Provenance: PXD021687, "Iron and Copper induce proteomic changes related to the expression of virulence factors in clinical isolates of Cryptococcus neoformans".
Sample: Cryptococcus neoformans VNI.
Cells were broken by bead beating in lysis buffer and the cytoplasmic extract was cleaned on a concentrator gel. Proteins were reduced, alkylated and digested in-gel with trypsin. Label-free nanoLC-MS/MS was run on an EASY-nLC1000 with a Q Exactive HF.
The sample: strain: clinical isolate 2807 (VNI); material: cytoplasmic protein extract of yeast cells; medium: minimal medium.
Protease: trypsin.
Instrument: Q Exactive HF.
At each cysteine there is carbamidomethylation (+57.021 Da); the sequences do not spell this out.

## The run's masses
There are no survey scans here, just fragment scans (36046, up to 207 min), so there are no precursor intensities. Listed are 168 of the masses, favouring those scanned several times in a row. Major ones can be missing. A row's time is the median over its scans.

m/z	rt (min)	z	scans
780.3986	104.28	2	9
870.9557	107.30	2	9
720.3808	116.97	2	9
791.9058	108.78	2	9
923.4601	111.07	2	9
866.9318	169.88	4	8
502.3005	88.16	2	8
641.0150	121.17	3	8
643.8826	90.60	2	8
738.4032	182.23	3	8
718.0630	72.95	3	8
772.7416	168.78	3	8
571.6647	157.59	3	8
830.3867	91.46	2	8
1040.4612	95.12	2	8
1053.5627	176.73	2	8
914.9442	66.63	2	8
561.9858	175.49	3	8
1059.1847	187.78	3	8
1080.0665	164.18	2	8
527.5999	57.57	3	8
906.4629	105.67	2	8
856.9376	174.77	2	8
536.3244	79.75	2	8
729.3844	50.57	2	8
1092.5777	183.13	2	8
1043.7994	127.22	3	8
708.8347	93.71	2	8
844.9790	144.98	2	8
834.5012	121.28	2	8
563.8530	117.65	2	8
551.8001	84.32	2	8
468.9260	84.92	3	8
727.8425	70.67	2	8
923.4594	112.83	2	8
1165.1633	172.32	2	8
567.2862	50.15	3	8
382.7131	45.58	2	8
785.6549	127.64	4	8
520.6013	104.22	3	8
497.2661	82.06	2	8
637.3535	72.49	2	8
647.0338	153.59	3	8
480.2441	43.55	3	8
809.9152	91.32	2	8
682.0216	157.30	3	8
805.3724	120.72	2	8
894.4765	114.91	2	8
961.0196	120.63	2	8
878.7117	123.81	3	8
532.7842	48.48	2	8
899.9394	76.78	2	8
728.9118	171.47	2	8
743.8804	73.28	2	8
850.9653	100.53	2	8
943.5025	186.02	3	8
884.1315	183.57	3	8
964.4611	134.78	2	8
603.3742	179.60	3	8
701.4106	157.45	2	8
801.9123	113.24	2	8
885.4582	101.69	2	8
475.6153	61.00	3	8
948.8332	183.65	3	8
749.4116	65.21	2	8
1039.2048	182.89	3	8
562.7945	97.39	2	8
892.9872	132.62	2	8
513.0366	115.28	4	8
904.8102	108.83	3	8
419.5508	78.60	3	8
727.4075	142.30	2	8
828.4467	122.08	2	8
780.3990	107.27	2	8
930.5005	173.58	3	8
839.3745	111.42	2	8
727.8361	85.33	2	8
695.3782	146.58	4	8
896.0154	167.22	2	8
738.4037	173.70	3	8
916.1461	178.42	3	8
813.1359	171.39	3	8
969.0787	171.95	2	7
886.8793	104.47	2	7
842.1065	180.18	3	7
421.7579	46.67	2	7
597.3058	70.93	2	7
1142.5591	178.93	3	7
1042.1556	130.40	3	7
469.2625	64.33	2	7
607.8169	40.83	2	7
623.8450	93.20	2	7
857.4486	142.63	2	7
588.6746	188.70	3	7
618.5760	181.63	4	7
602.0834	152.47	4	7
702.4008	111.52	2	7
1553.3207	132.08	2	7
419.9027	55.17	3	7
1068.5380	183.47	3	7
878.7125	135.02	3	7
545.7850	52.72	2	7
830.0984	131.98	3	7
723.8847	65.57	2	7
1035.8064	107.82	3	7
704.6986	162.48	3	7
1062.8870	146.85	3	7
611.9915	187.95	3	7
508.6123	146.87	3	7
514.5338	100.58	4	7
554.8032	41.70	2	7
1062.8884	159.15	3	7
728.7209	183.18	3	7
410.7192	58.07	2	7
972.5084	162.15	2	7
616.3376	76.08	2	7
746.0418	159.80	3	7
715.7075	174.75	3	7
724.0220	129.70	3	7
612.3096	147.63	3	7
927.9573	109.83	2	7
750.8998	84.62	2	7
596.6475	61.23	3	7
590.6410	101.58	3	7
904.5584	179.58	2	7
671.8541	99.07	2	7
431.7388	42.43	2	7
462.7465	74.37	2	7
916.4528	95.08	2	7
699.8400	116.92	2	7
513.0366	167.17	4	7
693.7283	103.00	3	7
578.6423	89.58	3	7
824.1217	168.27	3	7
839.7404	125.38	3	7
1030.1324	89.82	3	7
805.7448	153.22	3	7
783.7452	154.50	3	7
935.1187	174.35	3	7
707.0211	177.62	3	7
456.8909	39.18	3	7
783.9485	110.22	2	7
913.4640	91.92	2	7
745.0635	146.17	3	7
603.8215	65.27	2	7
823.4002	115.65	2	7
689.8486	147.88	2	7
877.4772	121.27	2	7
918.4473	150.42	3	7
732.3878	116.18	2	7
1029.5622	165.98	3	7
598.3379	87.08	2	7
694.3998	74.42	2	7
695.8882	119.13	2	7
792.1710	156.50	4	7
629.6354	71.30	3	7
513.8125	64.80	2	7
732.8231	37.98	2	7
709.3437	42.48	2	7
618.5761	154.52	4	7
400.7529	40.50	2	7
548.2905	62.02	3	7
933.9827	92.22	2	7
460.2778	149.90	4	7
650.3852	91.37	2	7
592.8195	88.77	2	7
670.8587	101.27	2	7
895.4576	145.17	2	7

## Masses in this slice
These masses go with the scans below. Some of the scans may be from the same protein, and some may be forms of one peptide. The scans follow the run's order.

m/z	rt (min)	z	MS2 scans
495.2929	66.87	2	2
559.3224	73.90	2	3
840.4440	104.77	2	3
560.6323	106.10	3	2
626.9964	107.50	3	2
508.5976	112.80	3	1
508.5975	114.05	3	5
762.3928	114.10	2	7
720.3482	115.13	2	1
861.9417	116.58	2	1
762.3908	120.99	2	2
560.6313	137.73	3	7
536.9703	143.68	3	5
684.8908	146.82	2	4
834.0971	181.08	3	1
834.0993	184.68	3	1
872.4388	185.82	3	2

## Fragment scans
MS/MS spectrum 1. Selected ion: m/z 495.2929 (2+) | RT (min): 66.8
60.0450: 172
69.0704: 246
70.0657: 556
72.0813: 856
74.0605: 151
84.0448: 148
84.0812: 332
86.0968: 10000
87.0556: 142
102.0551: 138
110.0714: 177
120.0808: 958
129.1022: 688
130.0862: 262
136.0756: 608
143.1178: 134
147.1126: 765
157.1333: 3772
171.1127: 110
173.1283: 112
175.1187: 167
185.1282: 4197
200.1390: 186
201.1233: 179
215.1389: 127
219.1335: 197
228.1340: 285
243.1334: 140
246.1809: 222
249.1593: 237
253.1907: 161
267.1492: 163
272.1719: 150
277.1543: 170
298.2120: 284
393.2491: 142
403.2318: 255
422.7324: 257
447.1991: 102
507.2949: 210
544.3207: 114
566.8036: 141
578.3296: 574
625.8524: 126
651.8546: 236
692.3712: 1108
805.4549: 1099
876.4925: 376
Best candidate: IALNANFVK
Confidence in the match: secure, 99%
Protein: Glyceraldehyde-3-phosphate dehydrogenase (CNAG_06699, J9VRH1)
Fragment annotation:
- 147.1126: y1
- 246.1809: y2
- 393.2491: y3
- 507.2949: y4
- 578.3296: y5
- 692.3712: y6
- 805.4549: y7
- 403.2318: y7++
- 876.4925: y8
- 185.1282: b2
- 298.2120: b3
- 129.1022: y1-H2O
- 130.0862: y1-NH3
- 157.1333: a2
- 200.1390: int(LN-CO)
- 228.1340: int(LN)
- 447.1991: int(NANF)
- 72.0813: V immonium
- 84.0812: K-NH3 immonium
- 86.0968: L/I immonium
- 87.0556: N immonium
- 120.0808: F immonium

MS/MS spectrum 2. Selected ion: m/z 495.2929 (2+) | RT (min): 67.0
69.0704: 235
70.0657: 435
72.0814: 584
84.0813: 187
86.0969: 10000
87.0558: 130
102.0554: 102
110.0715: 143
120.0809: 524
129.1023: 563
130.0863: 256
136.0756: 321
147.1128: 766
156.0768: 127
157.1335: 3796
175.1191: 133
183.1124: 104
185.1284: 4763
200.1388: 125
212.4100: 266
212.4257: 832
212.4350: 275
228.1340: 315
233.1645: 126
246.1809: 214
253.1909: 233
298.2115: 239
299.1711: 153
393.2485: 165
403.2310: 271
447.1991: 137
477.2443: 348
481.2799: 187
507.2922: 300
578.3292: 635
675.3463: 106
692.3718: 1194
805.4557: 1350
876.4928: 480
The same precursor as scan 1 and at about the same time. The peaks in common include that scan's y2, y3, y4, y5, y6, y7, y7++ and y8.
Best candidate: IALNANFVK
Confidence in the match: secure, 99%
Protein: Glyceraldehyde-3-phosphate dehydrogenase (CNAG_06699, J9VRH1)
Fragment annotation:
- 147.1128: y1
- 246.1809: y2
- 393.2485: y3
- 507.2922: y4
- 578.3292: y5
- 692.3718: y6
- 805.4557: y7
- 403.2310: y7++
- 876.4928: y8
- 185.1284: b2
- 298.2115: b3
- 129.1023: y1-H2O
- 130.0863: y1-NH3
- 675.3463: y6-NH3
- 157.1335: a2
- 200.1388: int(LN-CO)
- 228.1340: int(LN)
- 299.1711: int(ALN)
- 447.1991: int(NANF)
- 72.0814: V immonium
- 84.0813: K-NH3 immonium
- 86.0969: L/I immonium
- 87.0558: N immonium
- 120.0809: F immonium

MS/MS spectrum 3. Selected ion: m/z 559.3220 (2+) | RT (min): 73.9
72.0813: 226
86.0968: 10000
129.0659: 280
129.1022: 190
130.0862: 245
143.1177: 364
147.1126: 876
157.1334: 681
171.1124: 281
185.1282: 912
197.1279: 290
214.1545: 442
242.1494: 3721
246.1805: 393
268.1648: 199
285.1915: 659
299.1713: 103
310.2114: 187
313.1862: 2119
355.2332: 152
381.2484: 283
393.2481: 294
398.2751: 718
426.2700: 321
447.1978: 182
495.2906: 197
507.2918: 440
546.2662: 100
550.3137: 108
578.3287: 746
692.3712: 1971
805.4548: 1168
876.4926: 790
Relative to scan 1, this peptide measures about 128.06 Da heavier. The peaks in common include scan 1's y1, y2, y3, y4, y5, y6, y7 and y8. Shifted by that mass: that scan's b2 to 313.1862 (b4 here), b3 to 426.2700 (b5 here).
Best candidate: AGIALNANFVK
Confidence in the match: secure, 99%
Protein: Glyceraldehyde-3-phosphate dehydrogenase (CNAG_06699, J9VRH1)
Fragment annotation:
- 147.1126: y1
- 246.1805: y2
- 393.2481: y3
- 507.2918: y4
- 578.3287: y5
- 692.3712: y6
- 805.4548: y7
- 876.4926: y8
- 495.2906: y9++
- 129.0659: b2
- 242.1494: b3
- 313.1862: b4
- 426.2700: b5
- 129.1022: y1-H2O
- 130.0862: y1-NH3
- 214.1545: a3
- 285.1915: a4
- 398.2751: a5
- 550.3137: precursor-H2O++
- 143.1177: int(GI-CO)
- 157.1334: int(IA-CO)
- 171.1124: int(GI)
- 185.1282: int(IA)
- 299.1713: int(ALN)
- 355.2332: int(GIAL)
- 447.1978: int(NANF)
- 72.0813: V immonium
- 86.0968: L/I immonium

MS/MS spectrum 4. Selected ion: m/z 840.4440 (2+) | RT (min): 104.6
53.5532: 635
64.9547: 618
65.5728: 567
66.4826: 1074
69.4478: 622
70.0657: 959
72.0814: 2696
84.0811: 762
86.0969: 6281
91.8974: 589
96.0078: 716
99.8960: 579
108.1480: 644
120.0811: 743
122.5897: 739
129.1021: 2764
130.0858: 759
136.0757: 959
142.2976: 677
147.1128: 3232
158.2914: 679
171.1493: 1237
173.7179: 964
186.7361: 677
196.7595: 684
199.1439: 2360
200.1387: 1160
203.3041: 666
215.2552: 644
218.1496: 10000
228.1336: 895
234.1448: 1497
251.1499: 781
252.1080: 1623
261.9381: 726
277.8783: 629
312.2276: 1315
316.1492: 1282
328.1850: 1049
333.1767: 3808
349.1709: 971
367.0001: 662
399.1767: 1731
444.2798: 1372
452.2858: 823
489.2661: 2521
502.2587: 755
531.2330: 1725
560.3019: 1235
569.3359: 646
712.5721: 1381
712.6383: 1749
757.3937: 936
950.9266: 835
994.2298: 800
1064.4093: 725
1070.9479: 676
Best candidate: RVCDLISYIAGVDAK
Confidence in the match: secure, 99%
Protein: Glyceraldehyde-3-phosphate dehydrogenase (CNAG_06699, J9VRH1)
Fragment annotation:
- 147.1128: y1
- 218.1496: y2
- 333.1767: y3
- 489.2661: y5
- 560.3019: y6
- 531.2330: b4
- 129.1021: y1-H2O
- 130.0858: y1-NH3
- 200.1387: y2-H2O
- 316.1492: y3-NH3
- 399.1767: b3-NH3
- 228.1336: int(AGV)
- 72.0814: V immonium
- 84.0811: K-NH3 immonium
- 86.0969: L/I immonium
- 136.0757: Y immonium

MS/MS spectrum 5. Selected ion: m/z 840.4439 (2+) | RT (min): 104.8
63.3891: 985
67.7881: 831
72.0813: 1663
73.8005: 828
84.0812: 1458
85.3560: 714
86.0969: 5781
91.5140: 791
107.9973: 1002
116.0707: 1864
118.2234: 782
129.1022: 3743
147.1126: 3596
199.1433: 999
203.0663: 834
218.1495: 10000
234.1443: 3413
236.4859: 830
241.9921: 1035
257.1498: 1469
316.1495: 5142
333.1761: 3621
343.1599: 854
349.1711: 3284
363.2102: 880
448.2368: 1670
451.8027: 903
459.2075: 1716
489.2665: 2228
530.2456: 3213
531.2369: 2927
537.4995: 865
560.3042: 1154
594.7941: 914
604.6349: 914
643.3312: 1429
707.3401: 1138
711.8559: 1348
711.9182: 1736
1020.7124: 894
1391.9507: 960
Same precursor as scan 4 and at about the same time. Recurring here: scan 4's b4, y1, y2, y3, y5 and y6.
Best candidate: RVCDLISYIAGVDAK
Confidence in the match: probable, 90%
Protein: Glyceraldehyde-3-phosphate dehydrogenase (CNAG_06699, J9VRH1)
Fragment annotation:
- 147.1126: y1
- 218.1495: y2
- 333.1761: y3
- 489.2665: y5
- 560.3042: y6
- 531.2369: b4
- 129.1022: y1-H2O
- 316.1495: y3-NH3
- 343.1599: int(AGVD)
- 72.0813: V immonium
- 84.0812: K-NH3 immonium
- 86.0969: L/I immonium

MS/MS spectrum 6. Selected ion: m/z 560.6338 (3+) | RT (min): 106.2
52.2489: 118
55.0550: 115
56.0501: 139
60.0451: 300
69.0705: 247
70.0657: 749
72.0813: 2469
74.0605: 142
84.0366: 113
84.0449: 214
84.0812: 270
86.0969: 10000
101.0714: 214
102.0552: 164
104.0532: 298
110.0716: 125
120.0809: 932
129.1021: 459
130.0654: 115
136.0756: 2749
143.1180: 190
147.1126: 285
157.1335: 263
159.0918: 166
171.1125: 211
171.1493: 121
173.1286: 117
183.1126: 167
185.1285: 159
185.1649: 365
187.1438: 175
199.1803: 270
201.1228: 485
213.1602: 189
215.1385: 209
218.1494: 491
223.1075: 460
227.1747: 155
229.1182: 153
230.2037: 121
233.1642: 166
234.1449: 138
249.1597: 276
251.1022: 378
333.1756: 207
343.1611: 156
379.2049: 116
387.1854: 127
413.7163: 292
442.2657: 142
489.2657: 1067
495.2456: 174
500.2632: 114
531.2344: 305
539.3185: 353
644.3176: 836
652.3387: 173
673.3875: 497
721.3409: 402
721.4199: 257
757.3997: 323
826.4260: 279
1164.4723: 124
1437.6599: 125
The same neutral mass as scan 4, in a different charge state, but 2 min later. The peaks in common include scan 4's b4, y1, y2, y3 and y5.
Best candidate: RVCDLISYIAGVDAK
Confidence in the match: secure, 99%
Protein: Glyceraldehyde-3-phosphate dehydrogenase (CNAG_06699, J9VRH1)
Fragment annotation:
- 147.1126: y1
- 74.0605: y1++
- 218.1494: y2
- 333.1756: y3
- 489.2657: y5
- 673.3875: y7
- 531.2344: b4
- 644.3176: b5
- 757.3997: b6
- 379.2049: b6++
- 129.1021: y1-H2O
- 201.1228: y2-NH3
- 120.0809: b2-NH3++
- 826.4260: b7-H2O
- 413.7163: b7-H2O++
- 495.2456: b8-H2O++
- 157.1335: int(IA-CO)
- 185.1285: int(IA)
- 199.1803: int(LI-CO)
- 223.1075: int(SY-CO)
- 227.1747: int(LI)
- 229.1182: int(DL)
- 251.1022: int(SY)
- 343.1611: int(AGVD)
- 60.0451: S immonium
- 72.0813: V immonium
- 84.0812: K-NH3 immonium
- 86.0969: L/I immonium
- 136.0756: Y immonium

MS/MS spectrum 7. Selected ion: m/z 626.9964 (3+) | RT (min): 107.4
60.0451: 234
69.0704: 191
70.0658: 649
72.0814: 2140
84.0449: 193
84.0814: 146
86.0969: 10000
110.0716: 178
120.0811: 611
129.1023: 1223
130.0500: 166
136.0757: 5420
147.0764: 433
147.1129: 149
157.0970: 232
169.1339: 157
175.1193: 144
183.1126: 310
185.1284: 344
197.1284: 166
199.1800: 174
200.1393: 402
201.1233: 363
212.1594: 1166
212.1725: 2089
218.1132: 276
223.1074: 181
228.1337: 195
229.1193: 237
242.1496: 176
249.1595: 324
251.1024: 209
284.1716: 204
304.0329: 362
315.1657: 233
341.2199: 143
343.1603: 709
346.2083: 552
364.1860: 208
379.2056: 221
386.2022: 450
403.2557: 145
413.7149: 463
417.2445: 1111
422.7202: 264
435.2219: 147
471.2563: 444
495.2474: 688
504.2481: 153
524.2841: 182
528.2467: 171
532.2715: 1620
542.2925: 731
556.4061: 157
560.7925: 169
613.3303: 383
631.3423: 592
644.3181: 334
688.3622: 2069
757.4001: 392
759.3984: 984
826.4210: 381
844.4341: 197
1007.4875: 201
Compared with scan 6, the neutral mass is about 199.09 Da heavier. The peaks in common include scan 6's b5, b6 and b6++. Moved by the same mass: scan 6's y1 to 346.2083 (y3 here), y2 to 417.2445 (y4 here), y3 to 532.2715 (y5 here), y5 to 688.3622 (y7 here).
Best candidate: RVCDLISYIAGVDAKAQ
Confidence in the match: secure, 99%
Protein: Glyceraldehyde-3-phosphate dehydrogenase (CNAG_06699, J9VRH1)
Fragment annotation:
- 147.0764: y1
- 218.1132: y2
- 346.2083: y3
- 417.2445: y4
- 532.2715: y5
- 631.3423: y6
- 688.3622: y7
- 759.3984: y8
- 644.3181: b5
- 757.4001: b6
- 379.2056: b6++
- 844.4341: b7
- 422.7202: b7++
- 1007.4875: b8
- 504.2481: b8++
- 560.7925: b9++
- 130.0500: y1-NH3
- 613.3303: y6-H2O
- 826.4210: b7-H2O
- 413.7149: b7-H2O++
- 495.2474: b8-H2O++
- 129.1023: int(GV-CO)
- 157.0970: int(GV)
- 183.1126: int(IS-H2O)
- 185.1284: int(IA)
- 200.1393: int(AK)
- 201.1233: int(IS)
- 223.1074: int(SY-CO)
- 228.1337: int(AGV)
- 229.1193: int(DL)
- 242.1496: int(IAG)
- 251.1024: int(SY)
- 315.1657: int(DAK)
- 341.2199: int(IAGV)
- 343.1603: int(AGVD)
- 364.1860: int(ISY)
- 386.2022: int(DAKA)
- 435.2219: int(SYIA)
- 60.0451: S immonium
- 72.0814: V immonium
- 84.0449: Q-NH3 immonium
- 84.0814: K-NH3 immonium
- 86.0969: L/I immonium
- 136.0757: Y immonium

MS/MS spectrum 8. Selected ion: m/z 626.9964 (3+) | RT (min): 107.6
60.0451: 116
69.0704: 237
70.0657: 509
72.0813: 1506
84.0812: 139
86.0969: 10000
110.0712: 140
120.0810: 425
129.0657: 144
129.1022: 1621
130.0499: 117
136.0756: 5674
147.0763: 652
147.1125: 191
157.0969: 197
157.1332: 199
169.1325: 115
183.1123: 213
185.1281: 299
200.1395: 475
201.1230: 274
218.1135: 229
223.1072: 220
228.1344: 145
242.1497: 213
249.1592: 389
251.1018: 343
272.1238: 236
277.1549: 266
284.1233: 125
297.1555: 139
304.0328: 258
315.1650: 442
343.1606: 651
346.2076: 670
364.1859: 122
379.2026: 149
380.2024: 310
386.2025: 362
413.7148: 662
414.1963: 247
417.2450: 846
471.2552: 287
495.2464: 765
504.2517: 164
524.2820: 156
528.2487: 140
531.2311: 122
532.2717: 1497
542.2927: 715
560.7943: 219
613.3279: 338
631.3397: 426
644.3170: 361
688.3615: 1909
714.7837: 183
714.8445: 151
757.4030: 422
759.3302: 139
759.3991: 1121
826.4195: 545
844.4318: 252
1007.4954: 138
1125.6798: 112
The same precursor as scan 7 and at about the same time. Shared peaks include that scan's y1, y2, y3, y4, y5, y6, y7 and y8.
Best candidate: RVCDLISYIAGVDAKAQ
Confidence in the match: secure, 99%
Protein: Glyceraldehyde-3-phosphate dehydrogenase (CNAG_06699, J9VRH1)
Fragment annotation:
- 147.0763: y1
- 218.1135: y2
- 346.2076: y3
- 417.2450: y4
- 532.2717: y5
- 631.3397: y6
- 688.3615: y7
- 759.3991: y8
- 380.2024: y8++
- 531.2311: b4
- 644.3170: b5
- 757.4030: b6
- 379.2026: b6++
- 844.4318: b7
- 1007.4954: b8
- 504.2517: b8++
- 560.7943: b9++
- 129.0657: y1-H2O
- 130.0499: y1-NH3
- 613.3279: y6-H2O
- 120.0810: b2-NH3++
- 826.4195: b7-H2O
- 413.7148: b7-H2O++
- 495.2464: b8-H2O++
- 129.1022: int(GV-CO)
- 157.0969: int(GV)
- 157.1332: int(IA-CO)
- 183.1123: int(IS-H2O)
- 185.1281: int(IA)
- 200.1395: int(AK)
- 201.1230: int(IS)
- 223.1072: int(SY-CO)
- 228.1344: int(AGV)
- 242.1497: int(IAG)
- 249.1592: int(YI-CO)
- 251.1018: int(SY)
- 272.1238: int(GVD)
- 277.1549: int(YI)
- 315.1650: int(DAK)
- 343.1606: int(AGVD)
- 364.1859: int(ISY)
- 386.2025: int(DAKA)
- 60.0451: S immonium
- 72.0813: V immonium
- 84.0812: K-NH3 immonium
- 86.0969: L/I immonium
- 136.0756: Y immonium

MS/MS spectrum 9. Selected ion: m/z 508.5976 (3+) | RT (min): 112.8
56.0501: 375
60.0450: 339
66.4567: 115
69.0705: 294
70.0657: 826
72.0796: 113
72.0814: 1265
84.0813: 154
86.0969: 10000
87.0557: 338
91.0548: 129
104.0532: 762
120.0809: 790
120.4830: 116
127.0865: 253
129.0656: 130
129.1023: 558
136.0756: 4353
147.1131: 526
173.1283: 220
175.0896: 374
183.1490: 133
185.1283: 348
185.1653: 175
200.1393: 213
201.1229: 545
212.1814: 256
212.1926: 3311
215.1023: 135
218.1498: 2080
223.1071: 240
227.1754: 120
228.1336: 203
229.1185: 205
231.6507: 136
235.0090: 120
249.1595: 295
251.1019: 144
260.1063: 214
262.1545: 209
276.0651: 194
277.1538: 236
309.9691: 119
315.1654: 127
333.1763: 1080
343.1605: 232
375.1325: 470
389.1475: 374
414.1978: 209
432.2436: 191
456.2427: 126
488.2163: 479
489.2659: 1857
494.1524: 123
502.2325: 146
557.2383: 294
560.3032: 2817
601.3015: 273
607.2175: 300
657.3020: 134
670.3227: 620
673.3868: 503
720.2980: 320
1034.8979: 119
Against scan 5, the neutral mass is about 156.10 Da lighter. The peaks in common include that scan's y1, y2, y3, y5 and y6. Moved by the same mass: that scan's b4 to 375.1325 (b3 here).
Best candidate: VCDLISYIAGVDAK
Confidence in the match: secure, 99%
Protein: Glyceraldehyde-3-phosphate dehydrogenase (CNAG_06699, J9VRH1)
Fragment annotation:
- 147.1131: y1
- 218.1498: y2
- 333.1763: y3
- 432.2436: y4
- 489.2659: y5
- 560.3032: y6
- 673.3868: y7
- 260.1063: b2
- 375.1325: b3
- 488.2163: b4
- 601.3015: b5
- 129.1023: y1-H2O
- 200.1393: y2-H2O
- 201.1229: y2-NH3
- 315.1654: y3-H2O
- 670.3227: b6-H2O
- 129.0656: int(AG)
- 185.1283: int(IA)
- 215.1023: int(VD)
- 223.1071: int(SY-CO)
- 227.1754: int(LI)
- 228.1336: int(AGV)
- 229.1185: int(DL)
- 249.1595: int(YI-CO)
- 251.1019: int(SY)
- 276.0651: int(CD)
- 277.1538: int(YI)
- 343.1605: int(AGVD)
- 389.1475: int(CDL)
- 502.2325: int(CDLI)
- 60.0450: S immonium
- 72.0814: V immonium
- 84.0813: K-NH3 immonium
- 86.0969: L/I immonium
- 136.0756: Y immonium

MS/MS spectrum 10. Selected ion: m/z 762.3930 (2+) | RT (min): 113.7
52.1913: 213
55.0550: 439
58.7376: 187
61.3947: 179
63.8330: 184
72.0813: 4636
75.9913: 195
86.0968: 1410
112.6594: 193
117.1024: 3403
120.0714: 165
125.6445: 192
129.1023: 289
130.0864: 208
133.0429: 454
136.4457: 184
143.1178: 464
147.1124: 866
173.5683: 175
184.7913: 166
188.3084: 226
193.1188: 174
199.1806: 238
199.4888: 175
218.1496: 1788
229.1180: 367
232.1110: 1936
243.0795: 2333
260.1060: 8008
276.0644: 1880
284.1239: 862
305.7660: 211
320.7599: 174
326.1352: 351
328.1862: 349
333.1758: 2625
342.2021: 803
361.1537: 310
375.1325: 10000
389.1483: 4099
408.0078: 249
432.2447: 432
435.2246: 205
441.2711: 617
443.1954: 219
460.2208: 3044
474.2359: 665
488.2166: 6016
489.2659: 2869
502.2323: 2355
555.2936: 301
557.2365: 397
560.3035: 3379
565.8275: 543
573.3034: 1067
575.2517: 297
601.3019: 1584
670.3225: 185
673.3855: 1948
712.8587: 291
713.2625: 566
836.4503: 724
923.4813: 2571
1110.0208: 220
Same neutral mass as scan 9, in a different charge state. The peaks in common include that scan's b5, y1, y2, y3, y4, y5, y6 and y7.
Best candidate: VCDLISYIAGVDAK
Confidence in the match: secure, 99%
Protein: Glyceraldehyde-3-phosphate dehydrogenase (CNAG_06699, J9VRH1)
Fragment annotation:
- 147.1124: y1
- 218.1496: y2
- 333.1758: y3
- 432.2447: y4
- 489.2659: y5
- 560.3035: y6
- 673.3855: y7
- 836.4503: y8
- 923.4813: y9
- 712.8587: y13++
- 260.1060: b2
- 375.1325: b3
- 488.2166: b4
- 601.3019: b5
- 129.1023: y1-H2O
- 130.0864: y1-NH3
- 670.3225: b6-H2O
- 232.1110: a2
- 460.2208: a4
- 573.3034: a5
- 229.1180: int(DL)
- 276.0644: int(CD)
- 342.2021: int(DLI)
- 389.1483: int(CDL)
- 435.2246: int(SYIA)
- 502.2323: int(CDLI)
- 72.0813: V immonium
- 86.0968: L/I immonium
- 133.0429: C(cam) immonium

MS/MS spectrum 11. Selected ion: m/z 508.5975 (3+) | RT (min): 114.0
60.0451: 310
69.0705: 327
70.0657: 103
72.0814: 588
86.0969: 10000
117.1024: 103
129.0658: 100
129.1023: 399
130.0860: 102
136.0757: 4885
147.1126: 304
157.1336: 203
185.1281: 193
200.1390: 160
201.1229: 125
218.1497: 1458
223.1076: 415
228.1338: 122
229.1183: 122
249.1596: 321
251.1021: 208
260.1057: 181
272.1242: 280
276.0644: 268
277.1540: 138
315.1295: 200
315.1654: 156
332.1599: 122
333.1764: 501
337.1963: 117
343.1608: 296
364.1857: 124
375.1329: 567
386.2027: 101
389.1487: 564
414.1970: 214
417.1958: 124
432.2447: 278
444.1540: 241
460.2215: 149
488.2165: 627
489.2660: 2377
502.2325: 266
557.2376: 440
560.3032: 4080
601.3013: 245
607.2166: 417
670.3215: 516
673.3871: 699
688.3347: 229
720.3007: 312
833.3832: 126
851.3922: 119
The same precursor as scan 9. Shared peaks include scan 9's b5, y1, y2, y3, y4, y5, y6 and y7.
Best candidate: VCDLISYIAGVDAK
Confidence in the match: secure, 99%
Protein: Glyceraldehyde-3-phosphate dehydrogenase (CNAG_06699, J9VRH1)
Fragment annotation:
- 147.1126: y1
- 218.1497: y2
- 333.1764: y3
- 432.2447: y4
- 489.2660: y5
- 560.3032: y6
- 673.3871: y7
- 337.1963: y7++
- 260.1057: b2
- 375.1329: b3
- 488.2165: b4
- 601.3013: b5
- 688.3347: b6
- 851.3922: b7
- 129.1023: y1-H2O
- 130.0860: y1-NH3
- 200.1390: y2-H2O
- 201.1229: y2-NH3
- 315.1654: y3-H2O
- 670.3215: b6-H2O
- 833.3832: b7-H2O
- 460.2215: a4
- 129.0658: int(AG)
- 157.1336: int(IA-CO)
- 185.1281: int(IA)
- 223.1076: int(SY-CO)
- 228.1338: int(AGV)
- 229.1183: int(DL)
- 249.1596: int(YI-CO)
- 251.1021: int(SY)
- 272.1242: int(GVD)
- 276.0644: int(CD)
- 277.1540: int(YI)
- 343.1608: int(AGVD)
- 364.1857: int(ISY)
- 389.1487: int(CDL)
- 502.2325: int(CDLI)
- 60.0451: S immonium
- 72.0814: V immonium
- 86.0969: L/I immonium
- 136.0757: Y immonium

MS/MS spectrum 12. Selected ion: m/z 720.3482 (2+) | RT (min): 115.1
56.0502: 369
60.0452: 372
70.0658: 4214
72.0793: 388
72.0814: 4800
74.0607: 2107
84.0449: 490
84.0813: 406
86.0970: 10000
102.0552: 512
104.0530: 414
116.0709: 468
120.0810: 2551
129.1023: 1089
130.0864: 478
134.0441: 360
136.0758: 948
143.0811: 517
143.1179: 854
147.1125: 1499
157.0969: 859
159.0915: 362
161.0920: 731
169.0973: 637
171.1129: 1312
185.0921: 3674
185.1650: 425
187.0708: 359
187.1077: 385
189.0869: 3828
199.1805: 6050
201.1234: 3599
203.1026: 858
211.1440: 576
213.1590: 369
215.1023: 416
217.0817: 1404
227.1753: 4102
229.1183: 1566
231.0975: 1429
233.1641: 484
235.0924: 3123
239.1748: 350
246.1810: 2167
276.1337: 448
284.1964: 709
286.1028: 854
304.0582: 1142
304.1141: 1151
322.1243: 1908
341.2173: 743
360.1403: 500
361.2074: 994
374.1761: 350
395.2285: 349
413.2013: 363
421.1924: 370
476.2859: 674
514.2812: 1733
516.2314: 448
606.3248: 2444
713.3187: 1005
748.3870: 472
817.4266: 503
Best candidate: GILGYTEDAVVSTD
Confidence in the match: secure, 99%
Protein: Glyceraldehyde-3-phosphate dehydrogenase (CNAG_06699, J9VRH1)
Fragment annotation:
- 134.0441: y1
- 235.0924: y2
- 322.1243: y3
- 421.1924: y4
- 171.1129: b2
- 284.1964: b3
- 341.2173: b4
- 217.0817: y2-H2O
- 304.1141: y3-H2O
- 143.1179: a2
- 60.0452: S immonium
- 72.0814: V immonium
- 74.0607: T immonium
- 84.0449: E-H2O immonium
- 86.0970: L/I immonium
- 102.0552: E immonium
- 136.0758: Y immonium

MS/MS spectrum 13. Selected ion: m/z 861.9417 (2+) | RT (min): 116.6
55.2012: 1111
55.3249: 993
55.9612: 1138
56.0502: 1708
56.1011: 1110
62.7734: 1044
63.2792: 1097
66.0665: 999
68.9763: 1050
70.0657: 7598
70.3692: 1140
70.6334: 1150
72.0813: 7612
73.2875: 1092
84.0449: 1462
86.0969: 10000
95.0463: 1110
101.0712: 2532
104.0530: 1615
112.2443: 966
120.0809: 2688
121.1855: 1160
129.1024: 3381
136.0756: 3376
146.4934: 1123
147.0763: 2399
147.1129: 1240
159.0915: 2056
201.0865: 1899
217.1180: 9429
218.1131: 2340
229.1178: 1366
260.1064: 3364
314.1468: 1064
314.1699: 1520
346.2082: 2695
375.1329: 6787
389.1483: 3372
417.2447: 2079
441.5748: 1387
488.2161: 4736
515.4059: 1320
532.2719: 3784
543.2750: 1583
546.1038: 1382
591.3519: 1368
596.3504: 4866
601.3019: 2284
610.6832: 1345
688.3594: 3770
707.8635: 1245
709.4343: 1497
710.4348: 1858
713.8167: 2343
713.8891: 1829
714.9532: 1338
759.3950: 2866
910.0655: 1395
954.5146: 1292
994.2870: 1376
Compared with scan 7, the neutral mass is about 156.10 Da lighter. Shared peaks include that scan's y1, y2, y3, y4, y5, y7 and y8. Shifted by that mass: that scan's b5 to 488.2161 (b4 here), b6 to 601.3019 (b5 here).
Best candidate: VCDLISYIAGVDAKAQ
Confidence in the match: secure, 99%
Protein: Glyceraldehyde-3-phosphate dehydrogenase (CNAG_06699, J9VRH1)
Fragment annotation:
- 147.0763: y1
- 218.1131: y2
- 346.2082: y3
- 417.2447: y4
- 532.2719: y5
- 688.3594: y7
- 759.3950: y8
- 260.1064: b2
- 375.1329: b3
- 488.2161: b4
- 601.3019: b5
- 201.0865: y2-NH3
- 229.1178: int(DL)
- 389.1483: int(CDL)
- 72.0813: V immonium
- 84.0449: Q-NH3 immonium
- 86.0969: L/I immonium
- 101.0712: Q immonium
- 136.0756: Y immonium

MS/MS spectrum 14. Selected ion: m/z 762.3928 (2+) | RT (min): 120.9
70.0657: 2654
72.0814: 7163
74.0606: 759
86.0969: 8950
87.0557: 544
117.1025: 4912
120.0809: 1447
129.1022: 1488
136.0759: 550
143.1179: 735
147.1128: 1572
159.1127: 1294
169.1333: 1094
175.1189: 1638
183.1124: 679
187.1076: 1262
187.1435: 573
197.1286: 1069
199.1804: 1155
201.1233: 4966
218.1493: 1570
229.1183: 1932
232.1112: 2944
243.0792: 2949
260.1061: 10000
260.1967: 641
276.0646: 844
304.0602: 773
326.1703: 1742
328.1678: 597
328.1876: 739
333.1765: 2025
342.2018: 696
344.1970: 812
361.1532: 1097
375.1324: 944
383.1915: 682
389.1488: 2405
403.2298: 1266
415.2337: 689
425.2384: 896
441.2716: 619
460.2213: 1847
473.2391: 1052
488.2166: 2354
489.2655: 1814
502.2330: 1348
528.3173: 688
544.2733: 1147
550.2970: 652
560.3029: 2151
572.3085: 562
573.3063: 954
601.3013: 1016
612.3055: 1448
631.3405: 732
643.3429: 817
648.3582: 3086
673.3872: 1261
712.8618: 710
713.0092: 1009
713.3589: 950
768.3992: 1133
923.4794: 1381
The same neutral mass as scan 9, at another charge, but 8 min later. Shared peaks include that scan's b4, b5, y1, y2, y3, y5, y6 and y7.
Best candidate: VCDLISYIAGVDAK
Confidence in the match: secure, 99%
Protein: Glyceraldehyde-3-phosphate dehydrogenase (CNAG_06699, J9VRH1)
Fragment annotation:
- 147.1128: y1
- 218.1493: y2
- 333.1765: y3
- 489.2655: y5
- 560.3029: y6
- 673.3872: y7
- 923.4794: y9
- 712.8618: y13++
- 260.1061: b2
- 375.1324: b3
- 488.2166: b4
- 601.3013: b5
- 129.1022: y1-H2O
- 201.1233: y2-NH3
- 232.1112: a2
- 460.2213: a4
- 573.3063: a5
- 276.0646: int(CD)
- 342.2018: int(DLI)
- 389.1488: int(CDL)
- 502.2330: int(CDLI)
- 72.0814: V immonium
- 86.0969: L/I immonium
- 136.0759: Y immonium
- 713.3589: y13++ M+1
Looks chimeric with: DLPVFALHLDLDR (2+, m/z 762.42): y1 175.1189, b2 229.1183, b3 326.1703, y3 403.2298, b4 425.2384, b5 572.3085, y5 631.3405, b6 643.3429, y6 768.3992

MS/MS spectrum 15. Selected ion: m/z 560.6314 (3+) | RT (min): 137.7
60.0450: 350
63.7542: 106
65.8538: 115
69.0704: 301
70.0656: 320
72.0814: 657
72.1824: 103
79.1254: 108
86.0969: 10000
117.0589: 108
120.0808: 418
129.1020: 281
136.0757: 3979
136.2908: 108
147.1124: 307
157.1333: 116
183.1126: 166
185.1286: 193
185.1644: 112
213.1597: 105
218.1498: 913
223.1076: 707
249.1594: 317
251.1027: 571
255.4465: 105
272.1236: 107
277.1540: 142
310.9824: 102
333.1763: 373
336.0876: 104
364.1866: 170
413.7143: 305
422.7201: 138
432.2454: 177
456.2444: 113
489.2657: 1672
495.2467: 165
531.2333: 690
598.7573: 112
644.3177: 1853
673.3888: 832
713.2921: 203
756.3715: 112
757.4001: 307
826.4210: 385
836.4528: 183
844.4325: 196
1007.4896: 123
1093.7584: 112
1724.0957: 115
The same neutral mass as scan 5, in a different charge state, but 33 min later. The peaks in common include that scan's b4, y1, y2, y3 and y5.
Best candidate: RVCDLISYIAGVDAK
Confidence in the match: secure, 99%
Protein: Glyceraldehyde-3-phosphate dehydrogenase (CNAG_06699, J9VRH1)
Fragment annotation:
- 147.1124: y1
- 218.1498: y2
- 333.1763: y3
- 432.2454: y4
- 489.2657: y5
- 673.3888: y7
- 836.4528: y8
- 531.2333: b4
- 644.3177: b5
- 757.4001: b6
- 844.4325: b7
- 422.7201: b7++
- 1007.4896: b8
- 129.1020: y1-H2O
- 120.0808: b2-NH3++
- 826.4210: b7-H2O
- 413.7143: b7-H2O++
- 495.2467: b8-H2O++
- 157.1333: int(IA-CO)
- 185.1286: int(IA)
- 223.1076: int(SY-CO)
- 249.1594: int(YI-CO)
- 251.1027: int(SY)
- 272.1236: int(GVD)
- 277.1540: int(YI)
- 364.1866: int(ISY)
- 60.0450: S immonium
- 72.0814: V immonium
- 86.0969: L/I immonium
- 136.0757: Y immonium

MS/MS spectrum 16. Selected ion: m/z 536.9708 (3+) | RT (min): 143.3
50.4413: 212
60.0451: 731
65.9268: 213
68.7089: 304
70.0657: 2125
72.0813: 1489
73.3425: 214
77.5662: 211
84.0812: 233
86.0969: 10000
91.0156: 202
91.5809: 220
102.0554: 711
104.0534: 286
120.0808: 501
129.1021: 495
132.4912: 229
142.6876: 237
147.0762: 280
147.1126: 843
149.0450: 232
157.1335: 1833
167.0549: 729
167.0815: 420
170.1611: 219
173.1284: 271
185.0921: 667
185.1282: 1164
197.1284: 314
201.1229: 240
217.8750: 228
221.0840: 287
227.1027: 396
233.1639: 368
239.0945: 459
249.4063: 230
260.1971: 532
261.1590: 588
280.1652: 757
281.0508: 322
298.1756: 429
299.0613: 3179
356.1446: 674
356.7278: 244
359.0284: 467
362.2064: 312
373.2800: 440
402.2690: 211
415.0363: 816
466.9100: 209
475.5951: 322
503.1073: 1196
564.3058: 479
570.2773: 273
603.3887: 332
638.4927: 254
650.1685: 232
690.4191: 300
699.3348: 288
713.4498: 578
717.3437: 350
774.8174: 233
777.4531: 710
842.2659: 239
Best candidate: unknown

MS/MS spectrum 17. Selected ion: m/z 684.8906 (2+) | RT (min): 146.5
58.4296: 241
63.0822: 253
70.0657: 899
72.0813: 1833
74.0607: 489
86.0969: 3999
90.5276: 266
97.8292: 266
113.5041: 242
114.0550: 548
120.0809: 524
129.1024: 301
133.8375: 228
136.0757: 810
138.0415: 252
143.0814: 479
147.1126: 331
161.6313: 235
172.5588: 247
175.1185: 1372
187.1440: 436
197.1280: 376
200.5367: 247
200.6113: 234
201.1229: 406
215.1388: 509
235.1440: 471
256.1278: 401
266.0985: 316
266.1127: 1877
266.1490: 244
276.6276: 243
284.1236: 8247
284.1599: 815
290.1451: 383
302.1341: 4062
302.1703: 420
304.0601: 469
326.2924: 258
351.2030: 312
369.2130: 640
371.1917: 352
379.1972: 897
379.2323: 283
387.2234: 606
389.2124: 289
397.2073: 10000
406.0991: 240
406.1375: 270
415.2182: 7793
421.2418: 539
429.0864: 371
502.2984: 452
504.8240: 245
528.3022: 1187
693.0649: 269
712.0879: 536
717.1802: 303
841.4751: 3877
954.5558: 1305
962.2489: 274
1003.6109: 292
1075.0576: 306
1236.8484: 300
Best candidate: [Acetyl]-ASTILPLELVDR
Confidence in the match: secure, 99%
Protein: LSM complex subunit LSM5 (LSM5, J9VHR1)
Fragment annotation:
- 175.1185: y1
- 290.1451: y2
- 389.2124: y3
- 502.2984: y4
- 841.4751: y7
- 421.2418: y7++
- 954.5558: y8
- 114.0550: b1
- 302.1341: b3
- 415.2182: b4
- 528.3022: b5
- 284.1236: b3-H2O
- 397.2073: b4-H2O
- 387.2234: a4
- 187.1440: int(TI-CO)
- 197.1280: int(TI-H2O)
- 215.1388: int(TI)
- 284.1599: int(STI-H2O)
- 302.1703: int(STI)
- 70.0657: P immonium
- 72.0813: V immonium
- 74.0607: T immonium
- 86.0969: L/I immonium

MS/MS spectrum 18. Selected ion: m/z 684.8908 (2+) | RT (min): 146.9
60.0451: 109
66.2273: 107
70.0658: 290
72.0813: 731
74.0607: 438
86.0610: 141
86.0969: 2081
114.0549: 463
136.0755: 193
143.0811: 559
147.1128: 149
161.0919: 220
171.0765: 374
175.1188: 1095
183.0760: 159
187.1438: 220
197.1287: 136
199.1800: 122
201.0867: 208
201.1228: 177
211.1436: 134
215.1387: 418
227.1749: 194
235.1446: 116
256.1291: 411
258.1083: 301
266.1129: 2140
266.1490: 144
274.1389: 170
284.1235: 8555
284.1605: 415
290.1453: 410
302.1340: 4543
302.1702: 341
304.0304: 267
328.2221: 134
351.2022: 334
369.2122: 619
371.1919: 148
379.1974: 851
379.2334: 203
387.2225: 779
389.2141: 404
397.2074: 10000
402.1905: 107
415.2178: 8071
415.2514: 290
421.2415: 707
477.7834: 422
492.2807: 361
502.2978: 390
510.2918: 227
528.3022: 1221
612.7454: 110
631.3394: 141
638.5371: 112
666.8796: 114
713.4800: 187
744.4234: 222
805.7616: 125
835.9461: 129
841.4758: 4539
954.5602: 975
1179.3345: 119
The same precursor as scan 17 and at about the same time. The peaks in common include that scan's b5, y1, y2, y3, y4, y7, y7++ and y8.
Best candidate: [Acetyl]-ASTILPLELVDR
Confidence in the match: secure, 99%
Protein: LSM complex subunit LSM5 (LSM5, J9VHR1)
Fragment annotation:
- 175.1188: y1
- 290.1453: y2
- 389.2141: y3
- 502.2978: y4
- 631.3394: y5
- 744.4234: y6
- 841.4758: y7
- 421.2415: y7++
- 954.5602: y8
- 477.7834: y8++
- 114.0549: b1
- 201.0867: b2
- 302.1340: b3
- 415.2178: b4
- 528.3022: b5
- 183.0760: b2-H2O
- 284.1235: b3-H2O
- 397.2074: b4-H2O
- 510.2918: b5-H2O
- 86.0610: a1
- 274.1389: a3
- 387.2225: a4
- 187.1438: int(TI-CO)
- 197.1287: int(TI-H2O)
- 199.1800: int(IL-CO)
- 211.1436: int(LP)
- 215.1387: int(TI)
- 227.1749: int(IL)
- 284.1605: int(STI-H2O)
- 302.1702: int(STI)
- 328.2221: int(TIL)
- 415.2514: int(STIL)
- 60.0451: S immonium
- 70.0658: P immonium
- 72.0813: V immonium
- 74.0607: T immonium
- 86.0969: L/I immonium

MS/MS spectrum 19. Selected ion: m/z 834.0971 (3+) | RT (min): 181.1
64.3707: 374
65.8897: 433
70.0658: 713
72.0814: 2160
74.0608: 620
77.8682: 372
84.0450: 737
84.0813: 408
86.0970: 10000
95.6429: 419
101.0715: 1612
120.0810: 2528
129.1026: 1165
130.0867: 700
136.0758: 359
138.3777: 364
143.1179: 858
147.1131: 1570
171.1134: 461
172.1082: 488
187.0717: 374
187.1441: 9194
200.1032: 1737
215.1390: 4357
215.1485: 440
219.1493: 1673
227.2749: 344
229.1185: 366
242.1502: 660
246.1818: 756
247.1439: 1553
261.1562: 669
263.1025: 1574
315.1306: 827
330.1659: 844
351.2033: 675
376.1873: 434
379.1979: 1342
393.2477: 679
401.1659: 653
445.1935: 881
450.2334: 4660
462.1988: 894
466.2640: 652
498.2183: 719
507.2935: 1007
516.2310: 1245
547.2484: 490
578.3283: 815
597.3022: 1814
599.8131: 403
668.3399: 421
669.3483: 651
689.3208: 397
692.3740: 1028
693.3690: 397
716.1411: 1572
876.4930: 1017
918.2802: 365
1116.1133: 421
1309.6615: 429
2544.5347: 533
Against scan 3, the neutral mass is about 1382.64 Da heavier. Recurring here: that scan's y1, y2, y3, y4, y5, y6 and y8.
Best candidate: FVGTTESSIFDAQAGIALNANFVK
Confidence in the match: probable, 90%
Protein: Glyceraldehyde-3-phosphate dehydrogenase (CNAG_06699, J9VRH1)
Fragment annotation:
- 147.1131: y1
- 74.0608: y1++
- 246.1818: y2
- 393.2477: y3
- 507.2935: y4
- 578.3283: y5
- 692.3740: y6
- 876.4930: y8
- 247.1439: b2
- 129.1026: y1-H2O
- 130.0867: y1-NH3
- 219.1493: a2
- 242.1502: int(AGI)
- 315.1306: int(DAQ)
- 376.1873: int(IFD)
- 462.1988: int(FDAQ)
- 72.0814: V immonium
- 84.0450: E-H2O immonium
- 84.0813: K-NH3 immonium
- 86.0970: L/I immonium
- 101.0715: Q immonium
- 120.0810: F immonium

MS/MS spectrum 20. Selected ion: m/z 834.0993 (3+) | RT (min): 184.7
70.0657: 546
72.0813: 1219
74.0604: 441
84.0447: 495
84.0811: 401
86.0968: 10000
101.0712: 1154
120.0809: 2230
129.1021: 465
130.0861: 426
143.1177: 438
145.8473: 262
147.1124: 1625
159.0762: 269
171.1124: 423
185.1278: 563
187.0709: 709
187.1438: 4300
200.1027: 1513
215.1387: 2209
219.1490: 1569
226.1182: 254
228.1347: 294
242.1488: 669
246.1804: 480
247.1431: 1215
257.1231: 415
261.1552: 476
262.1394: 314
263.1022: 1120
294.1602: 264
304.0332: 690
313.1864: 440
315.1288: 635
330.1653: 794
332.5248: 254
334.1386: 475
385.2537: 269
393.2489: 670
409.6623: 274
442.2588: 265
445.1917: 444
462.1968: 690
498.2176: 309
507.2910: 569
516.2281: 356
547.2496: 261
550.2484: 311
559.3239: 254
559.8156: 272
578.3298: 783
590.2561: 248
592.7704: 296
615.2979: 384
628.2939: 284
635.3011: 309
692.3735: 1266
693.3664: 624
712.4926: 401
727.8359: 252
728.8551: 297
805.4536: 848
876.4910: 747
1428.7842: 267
Same precursor as scan 19, but 4 min later. Shared peaks include that scan's y1, y1++, y2, y3, y4, y5, y6 and y8.
Best candidate: FVGTTESSIFDAQAGIALNANFVK
Confidence in the match: probable, 90%
Protein: Glyceraldehyde-3-phosphate dehydrogenase (CNAG_06699, J9VRH1)
Fragment annotation:
- 147.1124: y1
- 74.0604: y1++
- 246.1804: y2
- 393.2489: y3
- 507.2910: y4
- 578.3298: y5
- 692.3735: y6
- 805.4536: y7
- 876.4910: y8
- 559.3239: y11++
- 247.1431: b2
- 635.3011: b6
- 129.1021: y1-H2O
- 130.0861: y1-NH3
- 219.1490: a2
- 143.1177: int(GI-CO)
- 159.0762: int(GT)
- 171.1124: int(GI)
- 185.1278: int(IA)
- 187.0709: int(DA)
- 200.1027: int(AQ)
- 228.1347: int(LN)
- 242.1488: int(AGI)
- 257.1231: int(QAG)
- 263.1022: int(FD)
- 313.1864: int(AGIA)
- 315.1288: int(DAQ)
- 334.1386: int(FDA)
- 462.1968: int(FDAQ)
- 72.0813: V immonium
- 84.0447: E-H2O immonium
- 84.0811: K-NH3 immonium
- 86.0968: L/I immonium
- 101.0712: Q immonium
- 120.0809: F immonium

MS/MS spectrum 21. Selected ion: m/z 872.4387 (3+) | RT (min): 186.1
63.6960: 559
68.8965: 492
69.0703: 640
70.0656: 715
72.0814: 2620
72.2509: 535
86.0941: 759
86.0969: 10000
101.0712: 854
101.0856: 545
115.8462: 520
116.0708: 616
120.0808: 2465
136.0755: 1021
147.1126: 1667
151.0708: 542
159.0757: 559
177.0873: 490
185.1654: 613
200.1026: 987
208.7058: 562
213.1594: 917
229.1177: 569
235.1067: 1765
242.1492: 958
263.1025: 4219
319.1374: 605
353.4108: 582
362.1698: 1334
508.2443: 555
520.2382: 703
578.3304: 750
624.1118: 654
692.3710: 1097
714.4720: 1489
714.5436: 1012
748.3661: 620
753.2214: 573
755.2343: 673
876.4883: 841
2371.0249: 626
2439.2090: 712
Compared with scan 20, the neutral mass is about 115.02 Da heavier. The peaks in common include scan 20's y1, y5, y6 and y8. Shifted by that mass: scan 20's b2 to 362.1698 (b3 here).
Best candidate: DFVGTTESSIFDAQAGIALNANFVK
Confidence in the match: probable, 90%
Protein: Glyceraldehyde-3-phosphate dehydrogenase (CNAG_06699, J9VRH1)
Fragment annotation:
- 147.1126: y1
- 578.3304: y5
- 692.3710: y6
- 876.4883: y8
- 263.1025: b2
- 362.1698: b3
- 520.2382: b5
- 235.1067: a2
- 159.0757: int(GT)
- 200.1026: int(AQ)
- 242.1492: int(AGI)
- 72.0814: V immonium
- 86.0969: L/I immonium
- 101.0712: Q immonium
- 120.0808: F immonium

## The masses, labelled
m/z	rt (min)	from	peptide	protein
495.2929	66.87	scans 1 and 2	IALNANFVK	Glyceraldehyde-3-phosphate dehydrogenase (J9VRH1)
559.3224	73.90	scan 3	AGIALNANFVK	Glyceraldehyde-3-phosphate dehydrogenase (J9VRH1)
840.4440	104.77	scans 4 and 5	RVCDLISYIAGVDAK	Glyceraldehyde-3-phosphate dehydrogenase (J9VRH1)
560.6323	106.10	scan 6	RVCDLISYIAGVDAK	Glyceraldehyde-3-phosphate dehydrogenase (J9VRH1)
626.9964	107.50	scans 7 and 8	RVCDLISYIAGVDAKAQ	Glyceraldehyde-3-phosphate dehydrogenase (J9VRH1)
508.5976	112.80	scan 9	VCDLISYIAGVDAK	Glyceraldehyde-3-phosphate dehydrogenase (J9VRH1)
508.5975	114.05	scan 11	VCDLISYIAGVDAK	Glyceraldehyde-3-phosphate dehydrogenase (J9VRH1)
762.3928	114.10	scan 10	VCDLISYIAGVDAK	Glyceraldehyde-3-phosphate dehydrogenase (J9VRH1)
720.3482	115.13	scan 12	GILGYTEDAVVSTD	Glyceraldehyde-3-phosphate dehydrogenase (J9VRH1)
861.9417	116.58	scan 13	VCDLISYIAGVDAKAQ	Glyceraldehyde-3-phosphate dehydrogenase (J9VRH1)
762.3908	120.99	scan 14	VCDLISYIAGVDAK	Glyceraldehyde-3-phosphate dehydrogenase (J9VRH1)
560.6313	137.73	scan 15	RVCDLISYIAGVDAK	Glyceraldehyde-3-phosphate dehydrogenase (J9VRH1)
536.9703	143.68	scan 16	unlabelled	-
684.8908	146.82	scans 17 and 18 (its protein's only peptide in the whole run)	[Acetyl]-ASTILPLELVDR	LSM5 (rests on one peptide)
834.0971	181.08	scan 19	FVGTTESSIFDAQAGIALNANFVK	Glyceraldehyde-3-phosphate dehydrogenase (J9VRH1)
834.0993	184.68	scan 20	FVGTTESSIFDAQAGIALNANFVK	Glyceraldehyde-3-phosphate dehydrogenase (J9VRH1)
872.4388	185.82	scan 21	DFVGTTESSIFDAQAGIALNANFVK	Glyceraldehyde-3-phosphate dehydrogenase (J9VRH1)

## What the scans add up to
- Scans 1, 2, 3, 4, 5, 6, 7, 8, 9, 10, 11, 12, 13, 14, 15, 19, 20 and 21: 9 peptides of Glyceraldehyde-3-phosphate dehydrogenase (CNAG_06699, J9VRH1). These scans cover residues 272-309 and 323-339 of its 339 residues.